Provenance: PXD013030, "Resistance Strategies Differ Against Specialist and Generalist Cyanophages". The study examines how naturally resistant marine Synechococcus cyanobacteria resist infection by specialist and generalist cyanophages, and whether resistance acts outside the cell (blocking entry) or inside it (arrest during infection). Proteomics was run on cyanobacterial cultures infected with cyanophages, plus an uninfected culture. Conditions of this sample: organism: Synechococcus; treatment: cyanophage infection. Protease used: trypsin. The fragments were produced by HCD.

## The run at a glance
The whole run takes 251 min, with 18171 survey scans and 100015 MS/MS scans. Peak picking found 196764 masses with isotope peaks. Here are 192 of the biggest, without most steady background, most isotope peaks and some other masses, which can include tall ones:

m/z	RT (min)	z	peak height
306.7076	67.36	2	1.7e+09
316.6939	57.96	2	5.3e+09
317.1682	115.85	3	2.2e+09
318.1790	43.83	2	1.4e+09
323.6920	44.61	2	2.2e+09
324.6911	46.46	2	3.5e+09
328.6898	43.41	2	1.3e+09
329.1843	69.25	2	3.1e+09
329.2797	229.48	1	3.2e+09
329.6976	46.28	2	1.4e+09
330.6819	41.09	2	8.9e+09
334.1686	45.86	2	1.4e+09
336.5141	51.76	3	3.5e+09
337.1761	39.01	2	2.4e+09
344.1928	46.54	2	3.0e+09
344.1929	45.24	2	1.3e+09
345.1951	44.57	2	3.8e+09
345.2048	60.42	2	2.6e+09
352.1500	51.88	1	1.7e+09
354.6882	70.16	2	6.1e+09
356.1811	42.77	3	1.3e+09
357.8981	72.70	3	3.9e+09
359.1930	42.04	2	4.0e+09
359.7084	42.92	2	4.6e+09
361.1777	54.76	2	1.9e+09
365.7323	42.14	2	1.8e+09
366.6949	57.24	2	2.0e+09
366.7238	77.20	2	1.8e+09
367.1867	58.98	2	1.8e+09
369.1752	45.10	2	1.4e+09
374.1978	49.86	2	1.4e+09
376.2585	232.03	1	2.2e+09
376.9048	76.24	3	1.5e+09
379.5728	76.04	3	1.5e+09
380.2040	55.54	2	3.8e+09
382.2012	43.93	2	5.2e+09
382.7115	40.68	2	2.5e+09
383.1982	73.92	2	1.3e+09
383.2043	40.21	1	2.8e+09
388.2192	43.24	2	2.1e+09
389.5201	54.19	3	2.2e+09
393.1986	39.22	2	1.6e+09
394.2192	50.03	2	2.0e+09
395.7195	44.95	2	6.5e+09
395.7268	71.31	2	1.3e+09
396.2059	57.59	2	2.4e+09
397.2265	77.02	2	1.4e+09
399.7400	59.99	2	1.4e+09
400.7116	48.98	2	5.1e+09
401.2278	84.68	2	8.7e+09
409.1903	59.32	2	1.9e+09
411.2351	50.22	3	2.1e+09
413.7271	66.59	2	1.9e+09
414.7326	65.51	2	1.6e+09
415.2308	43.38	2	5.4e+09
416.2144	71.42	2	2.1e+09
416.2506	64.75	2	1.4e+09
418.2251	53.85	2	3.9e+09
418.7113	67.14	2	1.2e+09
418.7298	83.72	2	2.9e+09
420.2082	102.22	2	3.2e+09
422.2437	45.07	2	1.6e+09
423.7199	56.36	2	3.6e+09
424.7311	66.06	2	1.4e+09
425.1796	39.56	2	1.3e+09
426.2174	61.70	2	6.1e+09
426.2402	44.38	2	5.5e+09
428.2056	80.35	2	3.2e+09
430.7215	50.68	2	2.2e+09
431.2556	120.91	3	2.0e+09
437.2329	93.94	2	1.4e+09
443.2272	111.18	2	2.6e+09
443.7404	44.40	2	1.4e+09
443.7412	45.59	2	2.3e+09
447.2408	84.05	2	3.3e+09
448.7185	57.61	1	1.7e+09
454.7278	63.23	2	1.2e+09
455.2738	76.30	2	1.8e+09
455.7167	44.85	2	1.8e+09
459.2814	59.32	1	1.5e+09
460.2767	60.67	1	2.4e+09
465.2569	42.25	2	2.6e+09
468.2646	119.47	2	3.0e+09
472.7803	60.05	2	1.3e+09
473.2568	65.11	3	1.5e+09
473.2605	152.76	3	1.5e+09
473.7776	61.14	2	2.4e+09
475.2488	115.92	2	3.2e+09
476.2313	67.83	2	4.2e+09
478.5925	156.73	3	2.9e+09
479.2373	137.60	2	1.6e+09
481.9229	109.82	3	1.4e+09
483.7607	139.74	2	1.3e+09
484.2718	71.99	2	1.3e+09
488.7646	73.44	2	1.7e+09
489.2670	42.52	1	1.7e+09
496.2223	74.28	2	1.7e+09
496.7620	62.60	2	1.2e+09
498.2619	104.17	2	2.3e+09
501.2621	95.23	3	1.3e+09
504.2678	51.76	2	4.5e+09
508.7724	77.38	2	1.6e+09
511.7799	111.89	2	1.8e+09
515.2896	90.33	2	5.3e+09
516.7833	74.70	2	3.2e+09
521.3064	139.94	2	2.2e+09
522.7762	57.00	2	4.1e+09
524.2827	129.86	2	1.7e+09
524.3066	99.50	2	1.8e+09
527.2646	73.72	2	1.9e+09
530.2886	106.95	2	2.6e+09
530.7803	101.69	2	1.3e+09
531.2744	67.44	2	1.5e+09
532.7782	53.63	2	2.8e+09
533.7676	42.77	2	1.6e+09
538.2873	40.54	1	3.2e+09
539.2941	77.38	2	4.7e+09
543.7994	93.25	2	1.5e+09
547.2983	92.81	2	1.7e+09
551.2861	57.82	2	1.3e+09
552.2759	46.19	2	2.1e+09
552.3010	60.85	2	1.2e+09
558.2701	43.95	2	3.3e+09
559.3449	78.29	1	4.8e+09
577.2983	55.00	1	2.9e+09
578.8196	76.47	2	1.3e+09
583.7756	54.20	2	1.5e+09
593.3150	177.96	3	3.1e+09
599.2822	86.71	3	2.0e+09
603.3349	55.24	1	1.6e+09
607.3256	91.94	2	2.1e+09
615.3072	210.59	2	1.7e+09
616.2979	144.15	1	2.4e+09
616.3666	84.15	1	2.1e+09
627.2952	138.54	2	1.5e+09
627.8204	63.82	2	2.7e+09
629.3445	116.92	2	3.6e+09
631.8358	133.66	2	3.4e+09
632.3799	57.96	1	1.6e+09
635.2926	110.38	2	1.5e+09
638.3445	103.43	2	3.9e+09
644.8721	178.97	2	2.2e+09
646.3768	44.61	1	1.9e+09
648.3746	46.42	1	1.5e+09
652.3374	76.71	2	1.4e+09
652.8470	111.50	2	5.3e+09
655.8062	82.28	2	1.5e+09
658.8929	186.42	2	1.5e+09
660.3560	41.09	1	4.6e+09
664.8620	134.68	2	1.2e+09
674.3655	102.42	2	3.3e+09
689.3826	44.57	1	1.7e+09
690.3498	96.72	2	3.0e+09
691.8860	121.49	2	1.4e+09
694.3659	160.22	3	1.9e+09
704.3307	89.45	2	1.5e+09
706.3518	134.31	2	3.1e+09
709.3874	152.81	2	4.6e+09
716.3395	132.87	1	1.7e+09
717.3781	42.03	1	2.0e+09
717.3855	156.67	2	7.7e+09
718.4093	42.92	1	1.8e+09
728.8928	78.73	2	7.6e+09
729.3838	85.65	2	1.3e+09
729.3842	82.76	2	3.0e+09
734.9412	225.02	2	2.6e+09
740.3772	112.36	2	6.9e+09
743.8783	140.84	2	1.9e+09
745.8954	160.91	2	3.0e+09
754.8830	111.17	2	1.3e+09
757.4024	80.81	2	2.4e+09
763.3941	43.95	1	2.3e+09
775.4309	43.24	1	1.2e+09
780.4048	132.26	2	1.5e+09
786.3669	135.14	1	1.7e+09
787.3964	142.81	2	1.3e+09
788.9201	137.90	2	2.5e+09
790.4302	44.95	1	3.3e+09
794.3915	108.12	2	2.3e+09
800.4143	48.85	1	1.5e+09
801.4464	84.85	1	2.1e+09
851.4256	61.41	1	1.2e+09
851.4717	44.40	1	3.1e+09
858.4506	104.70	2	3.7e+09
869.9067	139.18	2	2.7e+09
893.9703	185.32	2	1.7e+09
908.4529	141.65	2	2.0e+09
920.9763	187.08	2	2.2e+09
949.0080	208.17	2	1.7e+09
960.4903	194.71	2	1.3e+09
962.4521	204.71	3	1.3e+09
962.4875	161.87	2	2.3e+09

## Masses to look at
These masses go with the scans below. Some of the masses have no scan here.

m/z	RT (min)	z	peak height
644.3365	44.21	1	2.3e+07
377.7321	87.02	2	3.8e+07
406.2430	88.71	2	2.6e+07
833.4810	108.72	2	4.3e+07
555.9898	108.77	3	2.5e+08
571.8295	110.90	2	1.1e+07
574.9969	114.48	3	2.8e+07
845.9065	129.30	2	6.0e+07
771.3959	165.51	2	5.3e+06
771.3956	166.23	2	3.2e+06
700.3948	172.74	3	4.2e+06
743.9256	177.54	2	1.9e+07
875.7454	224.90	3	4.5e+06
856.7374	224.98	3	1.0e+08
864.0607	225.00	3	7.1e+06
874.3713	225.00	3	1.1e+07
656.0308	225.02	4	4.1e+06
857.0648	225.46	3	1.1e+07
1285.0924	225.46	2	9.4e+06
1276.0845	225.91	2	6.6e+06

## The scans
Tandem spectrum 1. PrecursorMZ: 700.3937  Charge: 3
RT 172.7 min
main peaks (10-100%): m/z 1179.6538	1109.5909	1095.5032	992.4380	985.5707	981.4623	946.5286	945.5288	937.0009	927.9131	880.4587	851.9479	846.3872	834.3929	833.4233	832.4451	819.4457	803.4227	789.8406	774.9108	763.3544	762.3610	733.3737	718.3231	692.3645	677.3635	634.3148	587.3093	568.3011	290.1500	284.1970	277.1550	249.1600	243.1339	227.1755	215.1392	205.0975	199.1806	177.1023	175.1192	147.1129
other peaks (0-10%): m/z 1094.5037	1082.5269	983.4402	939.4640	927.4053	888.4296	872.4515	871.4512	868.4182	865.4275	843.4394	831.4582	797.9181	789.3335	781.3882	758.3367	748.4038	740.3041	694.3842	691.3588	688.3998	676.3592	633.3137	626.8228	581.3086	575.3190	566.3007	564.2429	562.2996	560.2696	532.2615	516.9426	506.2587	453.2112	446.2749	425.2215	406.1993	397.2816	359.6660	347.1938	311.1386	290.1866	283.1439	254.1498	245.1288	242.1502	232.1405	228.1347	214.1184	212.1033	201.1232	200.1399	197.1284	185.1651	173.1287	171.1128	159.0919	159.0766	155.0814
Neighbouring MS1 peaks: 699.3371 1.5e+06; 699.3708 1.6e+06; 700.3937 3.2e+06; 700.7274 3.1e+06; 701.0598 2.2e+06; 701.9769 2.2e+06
Fragment assignments:
mz,ion
175.1192,y1 +R
446.2749,y4 +ALS
575.3190,y5 +E
688.3998,y6 +L
985.5707,y9 +PTV
1179.6538,y10 +H(+57.02)
774.9108,y14++
803.4227,y15++ +G
851.9479,y16++ +P
880.4587,y17++ +G
587.3093,y17+++
937.0009,y18++ +L
227.1755,b2 +LL
397.2816,b4 +LG
843.4394,y16-NH3++
871.4512,y17-H2O++
199.1806,a2
694.3842,precursor-H2O+++
212.1033,internal-GPG
284.1970,internal-LLG
453.2112,internal-PGPSN
Match: LLLGPGPSNAH(+57.02)PTVLEALSR (more likely than not)

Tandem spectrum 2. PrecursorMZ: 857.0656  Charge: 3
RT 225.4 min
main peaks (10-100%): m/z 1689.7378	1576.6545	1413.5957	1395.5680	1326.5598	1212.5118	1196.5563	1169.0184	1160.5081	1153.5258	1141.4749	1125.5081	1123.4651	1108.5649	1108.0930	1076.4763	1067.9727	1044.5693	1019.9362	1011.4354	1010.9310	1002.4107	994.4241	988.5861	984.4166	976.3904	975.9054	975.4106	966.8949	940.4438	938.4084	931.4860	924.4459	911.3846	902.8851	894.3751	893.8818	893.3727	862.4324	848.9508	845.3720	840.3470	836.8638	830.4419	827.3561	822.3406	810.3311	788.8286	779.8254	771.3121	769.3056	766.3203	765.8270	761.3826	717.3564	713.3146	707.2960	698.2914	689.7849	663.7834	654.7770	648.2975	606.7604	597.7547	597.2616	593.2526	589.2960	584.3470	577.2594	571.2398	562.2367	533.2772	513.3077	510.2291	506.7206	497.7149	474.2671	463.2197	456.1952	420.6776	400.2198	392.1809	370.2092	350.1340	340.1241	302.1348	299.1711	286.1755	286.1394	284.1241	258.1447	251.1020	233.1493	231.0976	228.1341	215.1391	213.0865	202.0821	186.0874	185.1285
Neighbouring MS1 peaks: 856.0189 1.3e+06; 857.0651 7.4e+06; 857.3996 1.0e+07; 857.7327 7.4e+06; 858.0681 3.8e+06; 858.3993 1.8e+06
Fragment assignments:
mz,ion
233.1493,y2 +LT
340.1241,b3 +SN(+0.98)H
510.2291,b5 +GL
597.2616,b6 +S
769.3056,b8 +GD
840.3470,b9 +A
420.6776,b9++
911.3846,b10 +A
456.1952,b10++
506.7206,b11++ +T
1141.4749,b12 +E
571.2398,b12++
1212.5118,b13 +A
606.7604,b13++
1326.5598,b14 +N
663.7834,b14++
1413.5957,b15 +S
707.2960,b15++
1576.6545,b16 +Y
788.8286,b16++
1689.7378,b17 +I
845.3720,b17++
902.8851,b18++ +D
984.4166,b19++ +Y
1019.9362,b20++ +A
1076.4763,b21++ +I
1169.0184,b23++ +NA
215.1391,y2-H2O
286.1755,y3-H2O
400.2198,y4-H2O
513.3077,y5-H2O
862.4324,y8-H2O
822.3406,b9-H2O
893.3727,b10-H2O
994.4241,b11-H2O
497.7149,b11-H2O++
1123.4651,b12-H2O
562.2367,b12-H2O++
597.7547,b13-H2O++
654.7770,b14-H2O++
1395.5680,b15-H2O
698.2914,b15-H2O++
779.8254,b16-H2O++
836.8638,b17-NH3++
893.8818,b18-H2O++
975.4106,b19-H2O++
975.9054,b19-NH3++
1010.9310,b20-H2O++
1067.9727,b21-NH3++
1160.5081,b23-NH3++
185.1285,internal-AI
186.0874,internal-AN
202.0821,internal-NS
213.0865,internal-TE-H2O
228.1341,internal-IN
231.0976,internal-TE
251.1020,internal-SY
258.1447,internal-GLS
284.1241,internal-ATE-H2O
299.1711,internal-AIN
302.1348,internal-ATE
350.1340,internal-DYA
370.2092,internal-AINA
392.1809,internal-YID
463.2197,internal-IDYA
1011.4354,b20-H2O++ isotope
Match: SN(+0.98)HGLSGDAATEANSYIDYAINALT (highly likely)

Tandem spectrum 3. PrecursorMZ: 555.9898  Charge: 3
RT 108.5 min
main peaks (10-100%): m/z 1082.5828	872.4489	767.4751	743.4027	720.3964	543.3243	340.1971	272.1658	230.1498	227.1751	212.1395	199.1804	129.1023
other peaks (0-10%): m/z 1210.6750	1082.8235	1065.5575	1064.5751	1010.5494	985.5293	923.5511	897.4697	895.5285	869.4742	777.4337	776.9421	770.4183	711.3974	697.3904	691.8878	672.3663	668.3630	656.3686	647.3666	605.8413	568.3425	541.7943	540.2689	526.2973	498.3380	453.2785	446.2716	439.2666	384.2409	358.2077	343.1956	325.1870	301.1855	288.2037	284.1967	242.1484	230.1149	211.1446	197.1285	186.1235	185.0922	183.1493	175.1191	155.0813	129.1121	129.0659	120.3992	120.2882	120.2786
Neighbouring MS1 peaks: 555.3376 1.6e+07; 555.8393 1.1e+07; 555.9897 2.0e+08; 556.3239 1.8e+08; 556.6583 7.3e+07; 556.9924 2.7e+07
Fragment assignments:
mz,ion
175.1191,y1 +R
288.2037,y2 +I
446.2716,y4 +GT
543.3243,y5 +P
272.1658,y5++
672.3663,y6 +E
743.4027,y7 +A
872.4489,y8 +E
985.5293,y9 +L
1082.5828,y10 +P
541.7943,y10++
1210.6750,y11 +K
605.8413,y11++
656.3686,y12++ +T
691.8878,y13++ +A
720.3964,y14++ +G
776.9421,y15++ +I
227.1751,b2 +LI
284.1967,b3 +G
923.5511,b9
186.1235,y3-H2O++
526.2973,y5-NH3
1064.5751,y10-H2O
1065.5575,y10-NH3
647.3666,y12-H2O++
711.3974,y14-H2O++
453.2785,b9-H2O++
199.1804,a2
129.0659,internal-GA
155.0813,internal-PG
183.1493,internal-PL-CO
211.1446,internal-PL
212.1395,internal-TK-H2O
230.1149,internal-GAT
230.1498,internal-TK
242.1484,internal-IGA
301.1855,internal-ATK
343.1956,internal-IGAT
358.2077,internal-GATK
540.2689,internal-PLEAE
129.1121,Imm-R
Match: LIGATKPLEAEPGTIR (almost certain)

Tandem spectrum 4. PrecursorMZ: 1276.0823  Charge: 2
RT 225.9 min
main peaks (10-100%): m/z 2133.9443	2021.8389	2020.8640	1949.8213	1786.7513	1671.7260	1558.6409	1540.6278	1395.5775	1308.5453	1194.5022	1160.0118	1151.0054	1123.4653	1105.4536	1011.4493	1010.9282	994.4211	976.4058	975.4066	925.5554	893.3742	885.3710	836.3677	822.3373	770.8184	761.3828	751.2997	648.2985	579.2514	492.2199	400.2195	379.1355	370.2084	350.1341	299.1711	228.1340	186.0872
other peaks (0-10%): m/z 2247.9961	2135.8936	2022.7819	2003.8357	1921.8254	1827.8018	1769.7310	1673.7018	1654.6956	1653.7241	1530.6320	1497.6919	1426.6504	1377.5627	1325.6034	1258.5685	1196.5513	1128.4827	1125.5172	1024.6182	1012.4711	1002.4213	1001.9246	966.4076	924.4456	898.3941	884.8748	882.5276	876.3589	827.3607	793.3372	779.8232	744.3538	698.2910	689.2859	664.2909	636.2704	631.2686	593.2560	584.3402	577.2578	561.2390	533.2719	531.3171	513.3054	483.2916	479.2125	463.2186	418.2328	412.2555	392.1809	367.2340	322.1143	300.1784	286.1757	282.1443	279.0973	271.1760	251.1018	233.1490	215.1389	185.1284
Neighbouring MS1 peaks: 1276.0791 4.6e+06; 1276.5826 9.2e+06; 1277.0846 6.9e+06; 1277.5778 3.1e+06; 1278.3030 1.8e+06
Compared with scan 2, the neutral mass is about 18.02 Da lighter. Shared peaks include that scan's y2. Shifted by that mass: scan 2's b9 to 822.3373, b10 to 893.3742, b12 to 1123.4653, b13 to 1194.5022, b14 to 1308.5453.
Fragment assignments:
mz,ion
233.1490,y2 +LT
418.2328,y4 +NA
531.3171,y5 +I
322.1143,b3 +SN(-17.03)H
379.1355,b4 +G
492.2199,b5 +L
579.2514,b6 +S
636.2704,b7 +G
751.2997,b8 +D
822.3373,b9 +A
893.3742,b10 +A
994.4211,b11 +T
1123.4653,b12 +E
1194.5022,b13 +A
1308.5453,b14 +N
1395.5775,b15 +S
698.2910,b15++
1558.6409,b16 +Y
779.8232,b16++
1671.7260,b17 +I
836.3677,b17++
1786.7513,b18 +D
1949.8213,b19 +Y
975.4066,b19++
2020.8640,b20 +A
1010.9282,b20++
2133.9443,b21 +I
2247.9961,b22 +N
1160.0118,b23++ +A
215.1389,y2-H2O
286.1757,y3-H2O
400.2195,y4-H2O
513.3054,y5-H2O
584.3402,y6-H2O
561.2390,b6-H2O
976.4058,b11-H2O
1105.4536,b12-H2O
1377.5627,b15-H2O
689.2859,b15-H2O++
1540.6278,b16-H2O
770.8184,b16-H2O++
1653.7241,b17-H2O
1654.6956,b17-NH3
827.3607,b17-H2O++
1769.7310,b18-NH3
884.8748,b18-H2O++
885.3710,b18-NH3++
966.4076,b19-H2O++
2003.8357,b20-NH3
1001.9246,b20-H2O++
1002.4213,b20-NH3++
1151.0054,b23-H2O++
1921.8254,a19
185.1284,internal-AI
186.0872,internal-AN
228.1340,internal-IN
251.1018,internal-SY
279.0973,internal-DY
299.1711,internal-AIN
350.1341,internal-DYA
370.2084,internal-AINA
392.1809,internal-YID
412.2555,internal-INAL
463.2186,internal-IDYA
479.2125,internal-SYID
Match: SN(-17.03)HGLSGDAATEANSYIDYAINALT (more likely than not)

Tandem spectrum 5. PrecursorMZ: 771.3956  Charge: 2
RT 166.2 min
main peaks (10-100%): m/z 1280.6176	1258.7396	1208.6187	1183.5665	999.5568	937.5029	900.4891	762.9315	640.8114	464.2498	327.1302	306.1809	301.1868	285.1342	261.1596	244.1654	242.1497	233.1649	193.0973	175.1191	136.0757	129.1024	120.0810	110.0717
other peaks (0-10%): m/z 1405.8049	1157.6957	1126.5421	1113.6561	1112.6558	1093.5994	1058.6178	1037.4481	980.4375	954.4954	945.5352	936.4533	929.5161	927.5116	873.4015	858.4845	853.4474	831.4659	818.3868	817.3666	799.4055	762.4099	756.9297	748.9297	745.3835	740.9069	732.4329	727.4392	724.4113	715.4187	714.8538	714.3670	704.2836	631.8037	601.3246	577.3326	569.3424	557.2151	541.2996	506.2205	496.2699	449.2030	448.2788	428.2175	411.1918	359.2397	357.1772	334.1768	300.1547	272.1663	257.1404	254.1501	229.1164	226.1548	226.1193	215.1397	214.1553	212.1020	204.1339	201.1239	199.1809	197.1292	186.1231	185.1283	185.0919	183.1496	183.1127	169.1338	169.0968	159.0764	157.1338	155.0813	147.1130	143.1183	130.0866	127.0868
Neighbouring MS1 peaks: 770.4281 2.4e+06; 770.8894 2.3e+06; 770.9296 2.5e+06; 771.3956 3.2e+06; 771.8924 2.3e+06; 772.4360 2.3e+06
Fragment assignments:
mz,ion
147.1130,y1 +K
448.2788,y4 +SIT
937.5029,y9
1093.5994,y11 +GV
1208.6187,y12 +D
334.1768,b2 +(+57.02)-YI
449.2030,b3 +D
506.2205,b4 +G
129.1024,y1-H2O
130.0866,y1-NH3
762.4099,y7-NH3
193.0973,a1
306.1809,a2
136.0757,Imm-Y
Match: (+57.02)-YIDGVGTMSLSITK (about even)

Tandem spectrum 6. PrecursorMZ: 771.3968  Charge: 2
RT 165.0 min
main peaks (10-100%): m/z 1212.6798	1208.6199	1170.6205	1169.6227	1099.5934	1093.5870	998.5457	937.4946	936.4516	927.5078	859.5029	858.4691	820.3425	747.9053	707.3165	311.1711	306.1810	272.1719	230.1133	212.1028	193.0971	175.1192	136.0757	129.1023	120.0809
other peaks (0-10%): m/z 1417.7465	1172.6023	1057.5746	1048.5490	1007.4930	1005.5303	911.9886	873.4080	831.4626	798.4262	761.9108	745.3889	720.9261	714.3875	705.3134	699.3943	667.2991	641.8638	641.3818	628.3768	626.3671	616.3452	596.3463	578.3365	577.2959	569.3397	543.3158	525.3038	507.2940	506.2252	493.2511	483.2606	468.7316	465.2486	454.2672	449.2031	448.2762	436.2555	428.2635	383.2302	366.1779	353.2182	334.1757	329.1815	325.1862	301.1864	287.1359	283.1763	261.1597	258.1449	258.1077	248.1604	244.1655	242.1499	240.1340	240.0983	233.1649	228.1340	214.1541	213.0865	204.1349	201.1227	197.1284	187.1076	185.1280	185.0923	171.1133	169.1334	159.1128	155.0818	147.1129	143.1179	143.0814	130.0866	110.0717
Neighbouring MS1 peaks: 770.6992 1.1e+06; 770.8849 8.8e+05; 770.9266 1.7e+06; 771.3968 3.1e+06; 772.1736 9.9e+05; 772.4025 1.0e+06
Fragment assignments:
mz,ion
147.1129,y1 +K
248.1604,y2 +T
448.2762,y4 +SI
937.4946,y9
1093.5870,y11 +GV
1208.6199,y12 +D
334.1757,b2 +(+57.02)-YI
449.2031,b3 +D
506.2252,b4 +G
129.1023,y1-H2O
130.0866,y1-NH3
193.0971,a1
306.1810,a2
240.1340,internal-VGT-H2O
258.1449,internal-VGT
136.0757,Imm-Y
Match: (+57.02)-YIDGVGTMSLSITK (more likely than not)

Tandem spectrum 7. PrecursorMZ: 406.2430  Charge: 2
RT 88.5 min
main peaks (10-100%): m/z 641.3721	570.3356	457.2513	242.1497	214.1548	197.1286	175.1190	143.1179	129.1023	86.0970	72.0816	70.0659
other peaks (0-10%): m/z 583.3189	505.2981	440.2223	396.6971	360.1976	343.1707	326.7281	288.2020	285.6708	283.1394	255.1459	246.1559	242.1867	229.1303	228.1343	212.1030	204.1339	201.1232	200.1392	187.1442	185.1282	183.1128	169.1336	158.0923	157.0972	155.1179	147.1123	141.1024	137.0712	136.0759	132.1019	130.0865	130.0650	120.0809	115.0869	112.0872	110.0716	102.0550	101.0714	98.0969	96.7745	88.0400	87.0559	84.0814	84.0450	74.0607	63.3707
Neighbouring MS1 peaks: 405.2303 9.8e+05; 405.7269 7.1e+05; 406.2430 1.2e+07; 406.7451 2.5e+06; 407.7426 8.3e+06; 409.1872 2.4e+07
Fragment assignments:
mz,ion
175.1190,y1 +R
246.1559,y2 +A
360.1976,y3 +N
457.2513,y4 +P
229.1303,y4++
570.3356,y5 +L
285.6708,y5++
641.3721,y6 +A
242.1497,b2 +(+57.02)-LA
158.0923,y1-NH3
343.1707,y3-NH3
440.2223,y4-NH3
143.1179,a1
214.1548,a2
185.1282,internal-AL
212.1030,internal-PN
283.1394,internal-PNA
70.0659,Imm-P
86.0970,Imm-L/I
87.0559,Imm-N
112.0872,Imm-R-NH3
Match: (+57.02)-LALPNAR (highly likely)

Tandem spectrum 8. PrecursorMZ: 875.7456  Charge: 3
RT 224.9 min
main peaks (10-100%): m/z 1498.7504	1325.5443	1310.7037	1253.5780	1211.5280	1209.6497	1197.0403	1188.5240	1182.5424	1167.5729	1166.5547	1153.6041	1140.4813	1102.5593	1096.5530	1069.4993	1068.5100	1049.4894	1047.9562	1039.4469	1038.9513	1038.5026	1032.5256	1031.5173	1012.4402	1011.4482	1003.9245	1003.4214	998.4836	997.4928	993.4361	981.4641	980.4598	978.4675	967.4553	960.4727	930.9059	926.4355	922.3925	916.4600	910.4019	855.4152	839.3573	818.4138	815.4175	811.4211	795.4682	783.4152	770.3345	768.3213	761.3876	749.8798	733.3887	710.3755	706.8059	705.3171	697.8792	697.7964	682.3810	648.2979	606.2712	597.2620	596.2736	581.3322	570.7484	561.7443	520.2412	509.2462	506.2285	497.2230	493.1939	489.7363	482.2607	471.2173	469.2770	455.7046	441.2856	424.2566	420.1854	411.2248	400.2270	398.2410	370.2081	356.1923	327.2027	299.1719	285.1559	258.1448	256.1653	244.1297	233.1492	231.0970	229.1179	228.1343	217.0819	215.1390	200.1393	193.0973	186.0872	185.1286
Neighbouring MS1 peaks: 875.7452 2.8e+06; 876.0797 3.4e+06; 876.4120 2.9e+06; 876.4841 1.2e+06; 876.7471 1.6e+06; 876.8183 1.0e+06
Compared with scan 2, the neutral mass is about 56.04 Da heavier. Recurring here: that scan's y2. Moved by the same mass, divided by the ion's charge: that scan's b18++ to 930.9059, b19++ to 1012.4402, b20++ to 1047.9562, b23++ to 1197.0403.
Fragment assignments:
mz,ion
233.1492,y2 +LT
509.2462,b5
596.2736,b6 +S
768.3213,b8 +GD
839.3573,b9 +A
420.1854,b9++
910.4019,b10 +A
455.7046,b10++
1011.4482,b11 +T
506.2285,b11++
1140.4813,b12 +E
570.7484,b12++
1211.5280,b13 +A
606.2712,b13++
706.8059,b15++ +NS
930.9059,b18++ +YID(+57.02)
1012.4402,b19++ +Y
1047.9562,b20++ +A
1197.0403,b23++ +INA
1253.5780,b24++ +L
215.1390,y2-H2O
1032.5256,y9-H2O
993.4361,b11-H2O
497.2230,b11-H2O++
561.7443,b12-H2O++
597.2620,b13-H2O++
697.7964,b15-H2O++
922.3925,b18-NH3++
1003.4214,b19-H2O++
1003.9245,b19-NH3++
1038.9513,b20-H2O++
1039.4469,b20-NH3++
1188.5240,b23-NH3++
185.1286,internal-AI
186.0872,internal-AN
200.1393,internal-IN-CO
228.1343,internal-IN
231.0970,internal-TE
244.1297,internal-AAT
258.1448,internal-GLS
299.1719,internal-AIN
370.2081,internal-AINA
520.2412,internal-ID(+57.02)YA
Match: SNHGLSGDAATEANSYID(+57.02)YAINALT (more likely than not)

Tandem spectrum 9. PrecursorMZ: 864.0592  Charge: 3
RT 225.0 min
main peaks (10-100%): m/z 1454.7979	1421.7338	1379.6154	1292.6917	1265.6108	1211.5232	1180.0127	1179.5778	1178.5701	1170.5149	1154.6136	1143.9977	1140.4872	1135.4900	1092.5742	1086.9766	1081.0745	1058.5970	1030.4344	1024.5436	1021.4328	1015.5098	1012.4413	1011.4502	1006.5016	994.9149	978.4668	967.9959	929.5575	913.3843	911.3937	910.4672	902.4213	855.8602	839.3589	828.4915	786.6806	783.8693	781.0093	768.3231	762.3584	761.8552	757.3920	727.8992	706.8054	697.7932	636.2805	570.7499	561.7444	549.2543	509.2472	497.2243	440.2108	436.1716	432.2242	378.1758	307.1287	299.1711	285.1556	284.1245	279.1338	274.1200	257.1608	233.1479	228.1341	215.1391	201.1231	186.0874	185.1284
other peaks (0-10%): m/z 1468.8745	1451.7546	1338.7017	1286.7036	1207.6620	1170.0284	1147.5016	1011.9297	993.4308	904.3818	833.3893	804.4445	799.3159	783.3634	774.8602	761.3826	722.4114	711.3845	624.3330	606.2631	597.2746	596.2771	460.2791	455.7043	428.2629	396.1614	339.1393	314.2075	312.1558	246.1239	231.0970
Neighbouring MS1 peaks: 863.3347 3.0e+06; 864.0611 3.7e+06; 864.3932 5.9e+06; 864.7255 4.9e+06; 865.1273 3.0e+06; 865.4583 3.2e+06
Compared with scan 2, the neutral mass is about 20.98 Da heavier. Shared peaks include that scan's y2. Shifted by that mass, divided by the ion's charge: scan 2's b18++ to 913.3843, b19++ to 994.9149, b20++ to 1030.4344, b21++ to 1086.9766.
Fragment assignments:
mz,ion
233.1479,y2 +LT
902.4213,y8
1015.5098,y9 +I
1178.5701,y10 +Y
1265.6108,y11 +S
339.1393,b3 +SNH
396.1614,b4 +G
509.2472,b5 +L
596.2771,b6 +S
768.3231,b8 +GD
839.3589,b9 +A
455.7043,b10++ +A
1011.4502,b11 +T
1140.4872,b12 +E
570.7499,b12++
1211.5232,b13 +A
606.2631,b13++
706.8054,b15++ +NS
913.3843,b18++ +YID(+21.98)
994.9149,b19++ +Y
1030.4344,b20++ +A
1086.9766,b21++ +I
1143.9977,b22++ +N
215.1391,y2-H2O
246.1239,b5-H2O++
636.2805,b7-NH3
993.4308,b11-H2O
497.2243,b11-H2O++
561.7444,b12-H2O++
697.7932,b15-H2O++
904.3818,b18-H2O++
1021.4328,b20-H2O++
1135.4900,b22-NH3++
1170.5149,b23-H2O++
299.1711,internal-AIN
Match: SNHGLSGDAATEANSYIDYAINALT, carrying a sodium ion in place of a proton (+21.982 Da) at an undetermined site (highly likely)

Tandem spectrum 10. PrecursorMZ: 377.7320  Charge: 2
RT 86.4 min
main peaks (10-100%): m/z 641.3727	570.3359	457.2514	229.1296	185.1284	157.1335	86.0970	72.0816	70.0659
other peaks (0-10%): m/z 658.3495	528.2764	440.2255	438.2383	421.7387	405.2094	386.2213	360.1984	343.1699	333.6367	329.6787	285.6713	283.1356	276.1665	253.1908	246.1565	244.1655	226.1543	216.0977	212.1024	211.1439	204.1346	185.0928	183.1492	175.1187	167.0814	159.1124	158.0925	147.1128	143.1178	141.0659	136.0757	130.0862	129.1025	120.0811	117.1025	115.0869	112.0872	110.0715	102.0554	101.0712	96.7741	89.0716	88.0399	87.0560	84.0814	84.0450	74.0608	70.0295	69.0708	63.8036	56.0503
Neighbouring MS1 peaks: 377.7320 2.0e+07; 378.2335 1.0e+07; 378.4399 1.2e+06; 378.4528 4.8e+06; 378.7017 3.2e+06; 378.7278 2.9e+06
Against scan 7, this peptide measures about 57.02 Da lighter. Shared peaks include that scan's y1, y2, y3, y4, y4++, y5, y5++ and y6. Shifted by that mass: scan 7's b2 to 185.1284.
Fragment assignments:
mz,ion
175.1187,y1 +R
246.1565,y2 +A
360.1984,y3 +N
457.2514,y4 +P
229.1296,y4++
570.3359,y5 +L
285.6713,y5++
641.3727,y6 +A
185.1284,b2 +LA
158.0925,y1-NH3
343.1699,y3-NH3
440.2255,y4-NH3
157.1335,a2
183.1492,internal-LP-CO
211.1439,internal-LP
212.1024,internal-PN
70.0659,Imm-P
86.0970,Imm-L/I
87.0560,Imm-N
112.0872,Imm-R-NH3
Match: LALPNAR (almost certain)

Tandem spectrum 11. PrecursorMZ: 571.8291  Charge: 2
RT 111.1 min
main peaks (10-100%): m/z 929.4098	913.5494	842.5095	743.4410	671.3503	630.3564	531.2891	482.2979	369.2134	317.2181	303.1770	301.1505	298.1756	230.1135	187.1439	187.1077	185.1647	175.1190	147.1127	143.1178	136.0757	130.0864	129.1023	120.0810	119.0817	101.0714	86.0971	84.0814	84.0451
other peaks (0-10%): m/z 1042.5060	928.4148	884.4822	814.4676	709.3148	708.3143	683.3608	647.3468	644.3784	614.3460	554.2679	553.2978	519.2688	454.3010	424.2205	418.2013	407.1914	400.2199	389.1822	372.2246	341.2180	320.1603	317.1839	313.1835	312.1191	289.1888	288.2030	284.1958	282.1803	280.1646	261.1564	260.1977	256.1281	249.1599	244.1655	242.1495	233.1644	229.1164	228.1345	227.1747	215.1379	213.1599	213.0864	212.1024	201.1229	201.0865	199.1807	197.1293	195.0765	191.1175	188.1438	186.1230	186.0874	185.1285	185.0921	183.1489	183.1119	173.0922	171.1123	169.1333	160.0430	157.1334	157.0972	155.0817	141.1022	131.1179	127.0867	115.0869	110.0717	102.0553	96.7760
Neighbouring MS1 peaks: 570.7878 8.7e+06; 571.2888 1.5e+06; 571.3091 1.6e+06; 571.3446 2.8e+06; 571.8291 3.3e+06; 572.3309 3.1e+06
Fragment assignments:
mz,ion
175.1190,y1 +R
303.1770,y2 +Q
418.2013,y3 +D
531.2891,y4 +L
630.3564,y5 +V
743.4410,y6 +L
372.2246,y6++
842.5095,y7 +V
913.5494,y8 +A
230.1135,b2 +TQ
301.1505,b3 +A
400.2199,b4 +V
212.1024,b2-H2O
213.0864,b2-NH3
284.1958,internal-AVL
84.0451,Imm-Q-NH3
86.0971,Imm-L/I
101.0714,Imm-Q
Match: TQAVLVLDQR (almost certain)

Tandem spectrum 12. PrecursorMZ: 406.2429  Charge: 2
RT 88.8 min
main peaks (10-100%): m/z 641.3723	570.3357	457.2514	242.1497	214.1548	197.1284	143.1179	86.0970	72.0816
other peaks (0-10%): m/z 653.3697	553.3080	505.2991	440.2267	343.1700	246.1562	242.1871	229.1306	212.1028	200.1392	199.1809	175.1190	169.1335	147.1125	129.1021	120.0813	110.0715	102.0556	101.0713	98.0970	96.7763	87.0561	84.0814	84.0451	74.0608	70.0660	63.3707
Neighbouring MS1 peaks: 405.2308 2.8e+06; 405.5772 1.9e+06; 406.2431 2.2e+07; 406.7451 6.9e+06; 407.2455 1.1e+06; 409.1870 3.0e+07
Same precursor as scan 7 and at about the same time. Shared peaks include that scan's b2, y1, y2, y4, y4++, y5 and y6.
Fragment assignments:
mz,ion
175.1190,y1 +R
246.1562,y2 +A
457.2514,y4 +PN
229.1306,y4++
570.3357,y5 +L
641.3723,y6 +A
242.1497,b2 +(+57.02)-LA
343.1700,y3-NH3
440.2267,y4-NH3
553.3080,y5-NH3
143.1179,a1
214.1548,a2
212.1028,internal-PN
70.0660,Imm-P
86.0970,Imm-L/I
87.0561,Imm-N
Match: (+57.02)-LALPNAR (highly likely)

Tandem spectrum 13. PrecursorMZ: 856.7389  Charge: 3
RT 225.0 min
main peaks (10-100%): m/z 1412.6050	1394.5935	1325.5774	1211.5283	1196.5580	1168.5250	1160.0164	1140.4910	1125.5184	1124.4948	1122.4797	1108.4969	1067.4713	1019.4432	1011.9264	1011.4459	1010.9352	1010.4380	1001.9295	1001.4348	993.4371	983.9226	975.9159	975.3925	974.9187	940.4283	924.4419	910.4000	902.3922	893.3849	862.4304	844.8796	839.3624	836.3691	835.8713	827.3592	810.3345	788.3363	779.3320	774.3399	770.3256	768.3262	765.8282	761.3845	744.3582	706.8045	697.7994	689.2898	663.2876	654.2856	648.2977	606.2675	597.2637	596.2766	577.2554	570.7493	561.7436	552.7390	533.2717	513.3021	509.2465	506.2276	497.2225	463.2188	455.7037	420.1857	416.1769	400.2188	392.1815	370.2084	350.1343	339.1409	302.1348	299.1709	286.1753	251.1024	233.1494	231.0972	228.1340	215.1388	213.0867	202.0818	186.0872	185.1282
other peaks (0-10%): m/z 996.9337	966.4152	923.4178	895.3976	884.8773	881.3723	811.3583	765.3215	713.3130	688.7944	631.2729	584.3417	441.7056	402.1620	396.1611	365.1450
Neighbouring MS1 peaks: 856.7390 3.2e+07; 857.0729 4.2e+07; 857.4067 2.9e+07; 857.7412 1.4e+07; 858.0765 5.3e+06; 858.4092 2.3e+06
Compared with scan 2, the neutral mass is about 0.98 Da lighter. Recurring here: scan 2's y2. Moved by the same mass: that scan's b3 to 339.1409, b5 to 509.2465, b6 to 596.2766, b8 to 768.3262, b9 to 839.3624.
Fragment assignments:
mz,ion
233.1494,y2 +LT
202.0818,b2 +SN
339.1409,b3 +H
396.1611,b4 +G
509.2465,b5 +L
596.2766,b6 +S
768.3262,b8 +GD
839.3624,b9 +A
420.1857,b9++
910.4000,b10 +A
455.7037,b10++
1011.4459,b11 +T
506.2276,b11++
1140.4910,b12 +E
570.7493,b12++
1211.5283,b13 +A
606.2675,b13++
1325.5774,b14 +N
663.2876,b14++
1412.6050,b15 +S
706.8045,b15++
788.3363,b16++ +Y
844.8796,b17++ +I
902.3922,b18++ +D
983.9226,b19++ +Y
1019.4432,b20++ +A
1168.5250,b23++ +INA
215.1388,y2-H2O
286.1753,y3-H2O
400.2188,y4-H2O
513.3021,y5-H2O
584.3417,y6-H2O
862.4304,y8-H2O
993.4371,b11-H2O
497.2225,b11-H2O++
1122.4797,b12-H2O
561.7436,b12-H2O++
597.2637,b13-H2O++
654.2856,b14-H2O++
1394.5935,b15-H2O
697.7994,b15-H2O++
779.3320,b16-H2O++
835.8713,b17-H2O++
836.3691,b17-NH3++
974.9187,b19-H2O++
1010.4380,b20-H2O++
1010.9352,b20-NH3++
1067.4713,b21-NH3++
1124.4948,b22-NH3++
1160.0164,b23-NH3++
185.1282,internal-AI
186.0872,internal-AN
213.0867,internal-TE-H2O
228.1340,internal-IN
231.0972,internal-TE
251.1024,internal-SY
299.1709,internal-AIN
302.1348,internal-ATE
350.1343,internal-DYA
365.1450,internal-NSY
370.2084,internal-AINA
392.1815,internal-YID
402.1620,internal-EANS
416.1769,internal-TEAN
463.2188,internal-IDYA
Match: SNHGLSGDAATEANSYIDYAINALT (highly likely)

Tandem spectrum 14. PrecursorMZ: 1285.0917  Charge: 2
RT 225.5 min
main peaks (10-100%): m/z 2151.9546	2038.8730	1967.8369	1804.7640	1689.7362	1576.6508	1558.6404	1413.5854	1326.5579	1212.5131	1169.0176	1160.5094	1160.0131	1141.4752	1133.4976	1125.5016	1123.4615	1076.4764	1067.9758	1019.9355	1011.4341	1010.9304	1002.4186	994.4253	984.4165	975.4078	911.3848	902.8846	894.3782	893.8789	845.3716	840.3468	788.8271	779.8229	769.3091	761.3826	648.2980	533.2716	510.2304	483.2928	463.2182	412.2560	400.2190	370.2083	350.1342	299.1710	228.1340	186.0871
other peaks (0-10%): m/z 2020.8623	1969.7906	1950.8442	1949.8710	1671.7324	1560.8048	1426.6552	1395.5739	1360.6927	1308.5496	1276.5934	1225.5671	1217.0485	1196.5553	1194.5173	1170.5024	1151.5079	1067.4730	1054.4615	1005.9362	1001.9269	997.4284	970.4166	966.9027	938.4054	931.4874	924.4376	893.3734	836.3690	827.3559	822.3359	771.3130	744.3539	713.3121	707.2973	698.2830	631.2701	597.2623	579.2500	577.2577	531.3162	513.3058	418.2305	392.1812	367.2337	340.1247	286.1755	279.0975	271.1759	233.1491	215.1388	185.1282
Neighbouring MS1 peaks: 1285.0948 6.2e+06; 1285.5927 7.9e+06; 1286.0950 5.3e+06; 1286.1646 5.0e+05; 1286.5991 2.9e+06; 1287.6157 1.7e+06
Same neutral mass as scan 2, in a different charge state and at about the same time. The peaks in common include scan 2's b17, b17++, b18++, b19++, b20++, b21++, b23++ and y2.
Fragment assignments:
mz,ion
233.1491,y2 +LT
418.2305,y4 +NA
531.3162,y5 +I
340.1247,b3 +SN(+0.98)H
510.2304,b5 +GL
597.2623,b6 +S
769.3091,b8 +GD
840.3468,b9 +A
911.3848,b10 +A
1141.4752,b12 +TE
1212.5131,b13 +A
1326.5579,b14 +N
1413.5854,b15 +S
707.2973,b15++
1576.6508,b16 +Y
788.8271,b16++
1689.7362,b17 +I
845.3716,b17++
1804.7640,b18 +D
902.8846,b18++
1967.8369,b19 +Y
984.4165,b19++
2038.8730,b20 +A
1019.9355,b20++
2151.9546,b21 +I
1076.4764,b21++
1133.4976,b22++ +N
1169.0176,b23++ +A
1225.5671,b24++ +L
215.1388,y2-H2O
286.1755,y3-H2O
400.2190,y4-H2O
513.3058,y5-H2O
579.2500,b6-H2O
822.3359,b9-H2O
893.3734,b10-H2O
994.4253,b11-H2O
1123.4615,b12-H2O
1308.5496,b14-H2O
1395.5739,b15-H2O
1558.6404,b16-H2O
779.8229,b16-H2O++
1671.7324,b17-H2O
836.3690,b17-H2O++
893.8789,b18-H2O++
894.3782,b18-NH3++
975.4078,b19-H2O++
2020.8623,b20-H2O
1010.9304,b20-H2O++
1067.4730,b21-H2O++
1160.0131,b23-H2O++
1160.5094,b23-NH3++
1217.0485,b24-NH3++
185.1282,internal-AI
186.0871,internal-AN
228.1340,internal-IN
279.0975,internal-DY
299.1710,internal-AIN
350.1342,internal-DYA
370.2083,internal-AINA
392.1812,internal-YID
412.2560,internal-INAL
463.2182,internal-IDYA
1011.4341,b20-H2O++ isotope
1067.9758,b21-H2O++ isotope
Match: SN(+0.98)HGLSGDAATEANSYIDYAINALT (highly likely)

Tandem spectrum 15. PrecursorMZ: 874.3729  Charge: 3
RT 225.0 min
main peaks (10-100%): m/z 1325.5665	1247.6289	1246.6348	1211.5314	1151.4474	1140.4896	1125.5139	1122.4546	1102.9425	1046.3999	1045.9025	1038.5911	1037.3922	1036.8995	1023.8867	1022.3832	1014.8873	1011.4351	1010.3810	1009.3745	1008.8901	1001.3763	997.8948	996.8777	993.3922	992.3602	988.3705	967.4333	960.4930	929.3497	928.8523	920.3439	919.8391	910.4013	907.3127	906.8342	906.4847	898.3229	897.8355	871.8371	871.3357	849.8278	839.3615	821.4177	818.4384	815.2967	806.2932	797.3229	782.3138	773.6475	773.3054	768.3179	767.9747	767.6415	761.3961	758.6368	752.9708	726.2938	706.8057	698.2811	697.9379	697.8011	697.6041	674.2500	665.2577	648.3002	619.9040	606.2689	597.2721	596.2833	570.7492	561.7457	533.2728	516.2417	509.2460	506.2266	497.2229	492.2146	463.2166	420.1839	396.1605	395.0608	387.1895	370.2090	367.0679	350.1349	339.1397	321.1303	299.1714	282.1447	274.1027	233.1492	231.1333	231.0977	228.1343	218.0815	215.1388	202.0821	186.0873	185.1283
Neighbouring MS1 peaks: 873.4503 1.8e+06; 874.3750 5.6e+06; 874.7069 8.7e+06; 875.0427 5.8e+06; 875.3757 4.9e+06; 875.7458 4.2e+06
Relative to scan 13, the neutral mass is about 52.90 Da heavier. Recurring here: that scan's b11++, b12, b12++, b13, b13++, b14, b15++ and y2. Moved by the same mass, divided by the ion's charge: that scan's b18++ to 928.8523, b19++ to 1010.3810, b20++ to 1045.9025.
Fragment assignments:
mz,ion
233.1492,y2 +LT
202.0821,b2 +SN
339.1397,b3 +H
396.1605,b4 +G
509.2460,b5 +L
596.2833,b6 +S
768.3179,b8 +GD
839.3615,b9 +A
420.1839,b9++
910.4013,b10 +A
1011.4351,b11 +T
506.2266,b11++
1140.4896,b12 +E
570.7492,b12++
1211.5314,b13 +A
606.2689,b13++
1325.5665,b14 +N
706.8057,b15++ +S
928.8523,b18++ +YID(+52.91)
1010.3810,b19++ +Y
1045.9025,b20++ +A
215.1388,y2-H2O
321.1303,b3-H2O
492.2146,b5-NH3
497.2229,b11-H2O++
561.7457,b12-H2O++
597.2721,b13-H2O++
697.8011,b15-H2O++
698.2811,b15-NH3++
919.8391,b18-H2O++
920.3439,b18-NH3++
1001.3763,b19-H2O++
1036.8995,b20-H2O++
1037.3922,b20-NH3++
299.1714,internal-AIN
370.2090,internal-AINA
1046.3999,b20++ isotope
Match: SNHGLSGDAATEANSYIDYAINALT, carrying an iron(III) ion in place of three protons (+52.911 Da) at an undetermined site (highly likely)

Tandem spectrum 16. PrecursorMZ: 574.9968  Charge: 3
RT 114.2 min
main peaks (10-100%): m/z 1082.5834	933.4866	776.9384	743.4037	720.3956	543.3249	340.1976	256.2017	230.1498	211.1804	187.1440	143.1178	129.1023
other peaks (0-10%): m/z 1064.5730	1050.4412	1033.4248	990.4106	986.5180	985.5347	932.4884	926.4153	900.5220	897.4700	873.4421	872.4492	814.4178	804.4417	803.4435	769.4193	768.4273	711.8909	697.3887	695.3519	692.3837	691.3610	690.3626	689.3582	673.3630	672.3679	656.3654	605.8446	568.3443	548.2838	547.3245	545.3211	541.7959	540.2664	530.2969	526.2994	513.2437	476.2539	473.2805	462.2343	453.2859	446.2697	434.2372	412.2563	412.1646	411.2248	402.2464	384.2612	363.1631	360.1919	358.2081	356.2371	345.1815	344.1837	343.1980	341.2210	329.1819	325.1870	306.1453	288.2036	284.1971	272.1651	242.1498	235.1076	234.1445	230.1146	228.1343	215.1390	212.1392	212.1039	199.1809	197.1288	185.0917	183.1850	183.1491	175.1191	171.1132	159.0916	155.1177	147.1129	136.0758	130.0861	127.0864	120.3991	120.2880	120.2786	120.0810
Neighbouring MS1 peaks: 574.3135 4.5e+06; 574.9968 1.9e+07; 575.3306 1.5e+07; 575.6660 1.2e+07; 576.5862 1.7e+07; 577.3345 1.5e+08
Compared with scan 3, this peptide measures about 57.02 Da heavier. Recurring here: scan 3's y8, y9, y10, y10++, y11++, y12++, y14++ and y15++. Moved by the same mass: that scan's b2 to 284.1971, b3 to 341.2210.
Fragment assignments:
mz,ion
175.1191,y1 +R
288.2036,y2 +I
446.2697,y4 +GT
543.3249,y5 +P
272.1651,y5++
672.3679,y6 +E
743.4037,y7 +A
872.4492,y8 +E
985.5347,y9 +L
1082.5834,y10 +P
541.7959,y10++
605.8446,y11++ +K
656.3654,y12++ +T
720.3956,y14++ +GA
776.9384,y15++ +I
171.1132,b1 +(+57.02)-L
284.1971,b2 +I
341.2210,b3 +G
412.2563,b4 +A
526.2994,y5-NH3
1064.5730,y10-H2O
711.8909,y14-NH3++
768.4273,y15-NH3++
143.1178,a1
256.2017,a2
384.2612,a4
187.1440,internal-TI-CO
197.1288,internal-TI-H2O
212.1039,internal-GAT-H2O
212.1392,internal-TK-H2O
215.1390,internal-TI
230.1146,internal-GAT
230.1498,internal-TK
242.1498,internal-IGA
343.1980,internal-IGAT
358.2081,internal-GATK
411.2248,internal-PLEA
540.2664,internal-PLEAE
Match: (+57.02)-LIGATKPLEAEPGTIR (highly likely)

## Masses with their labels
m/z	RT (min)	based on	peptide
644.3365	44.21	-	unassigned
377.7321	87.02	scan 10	LALPNAR
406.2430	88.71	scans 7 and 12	(+57.02)-LALPNAR
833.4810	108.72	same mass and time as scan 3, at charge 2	LIGATKPLEAEPGTIR
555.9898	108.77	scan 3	LIGATKPLEAEPGTIR
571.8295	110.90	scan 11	TQAVLVLDQR
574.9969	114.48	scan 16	(+57.02)-LIGATKPLEAEPGTIR
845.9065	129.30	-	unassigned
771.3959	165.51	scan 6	(+57.02)-YIDGVGTMSLSITK (uncertain)
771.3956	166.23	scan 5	(+57.02)-YIDGVGTMSLSITK (only a guess)
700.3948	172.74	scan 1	LLLGPGPSNAH(+57.02)PTVLEALSR (uncertain)
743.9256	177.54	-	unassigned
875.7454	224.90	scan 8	SNHGLSGDAATEANSYID(+57.02)YAINALT (uncertain)
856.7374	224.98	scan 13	SNHGLSGDAATEANSYIDYAINALT
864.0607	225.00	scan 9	SNHGLSGDAATEANSYIDYAINALT + a sodium ion in place of a proton (+21.982 Da) (site open)
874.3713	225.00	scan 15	SNHGLSGDAATEANSYIDYAINALT + an iron(III) ion in place of three protons (+52.911 Da) (site open)
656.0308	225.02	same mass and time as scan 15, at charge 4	SNHGLSGDAATEANSYIDYAINALT and an iron(III) ion in place of three protons (+52.911 Da), position not fixed by the fragments
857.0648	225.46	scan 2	SN(+0.98)HGLSGDAATEANSYIDYAINALT
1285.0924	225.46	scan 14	SN(+0.98)HGLSGDAATEANSYIDYAINALT
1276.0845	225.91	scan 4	SN(-17.03)HGLSGDAATEANSYIDYAINALT (uncertain)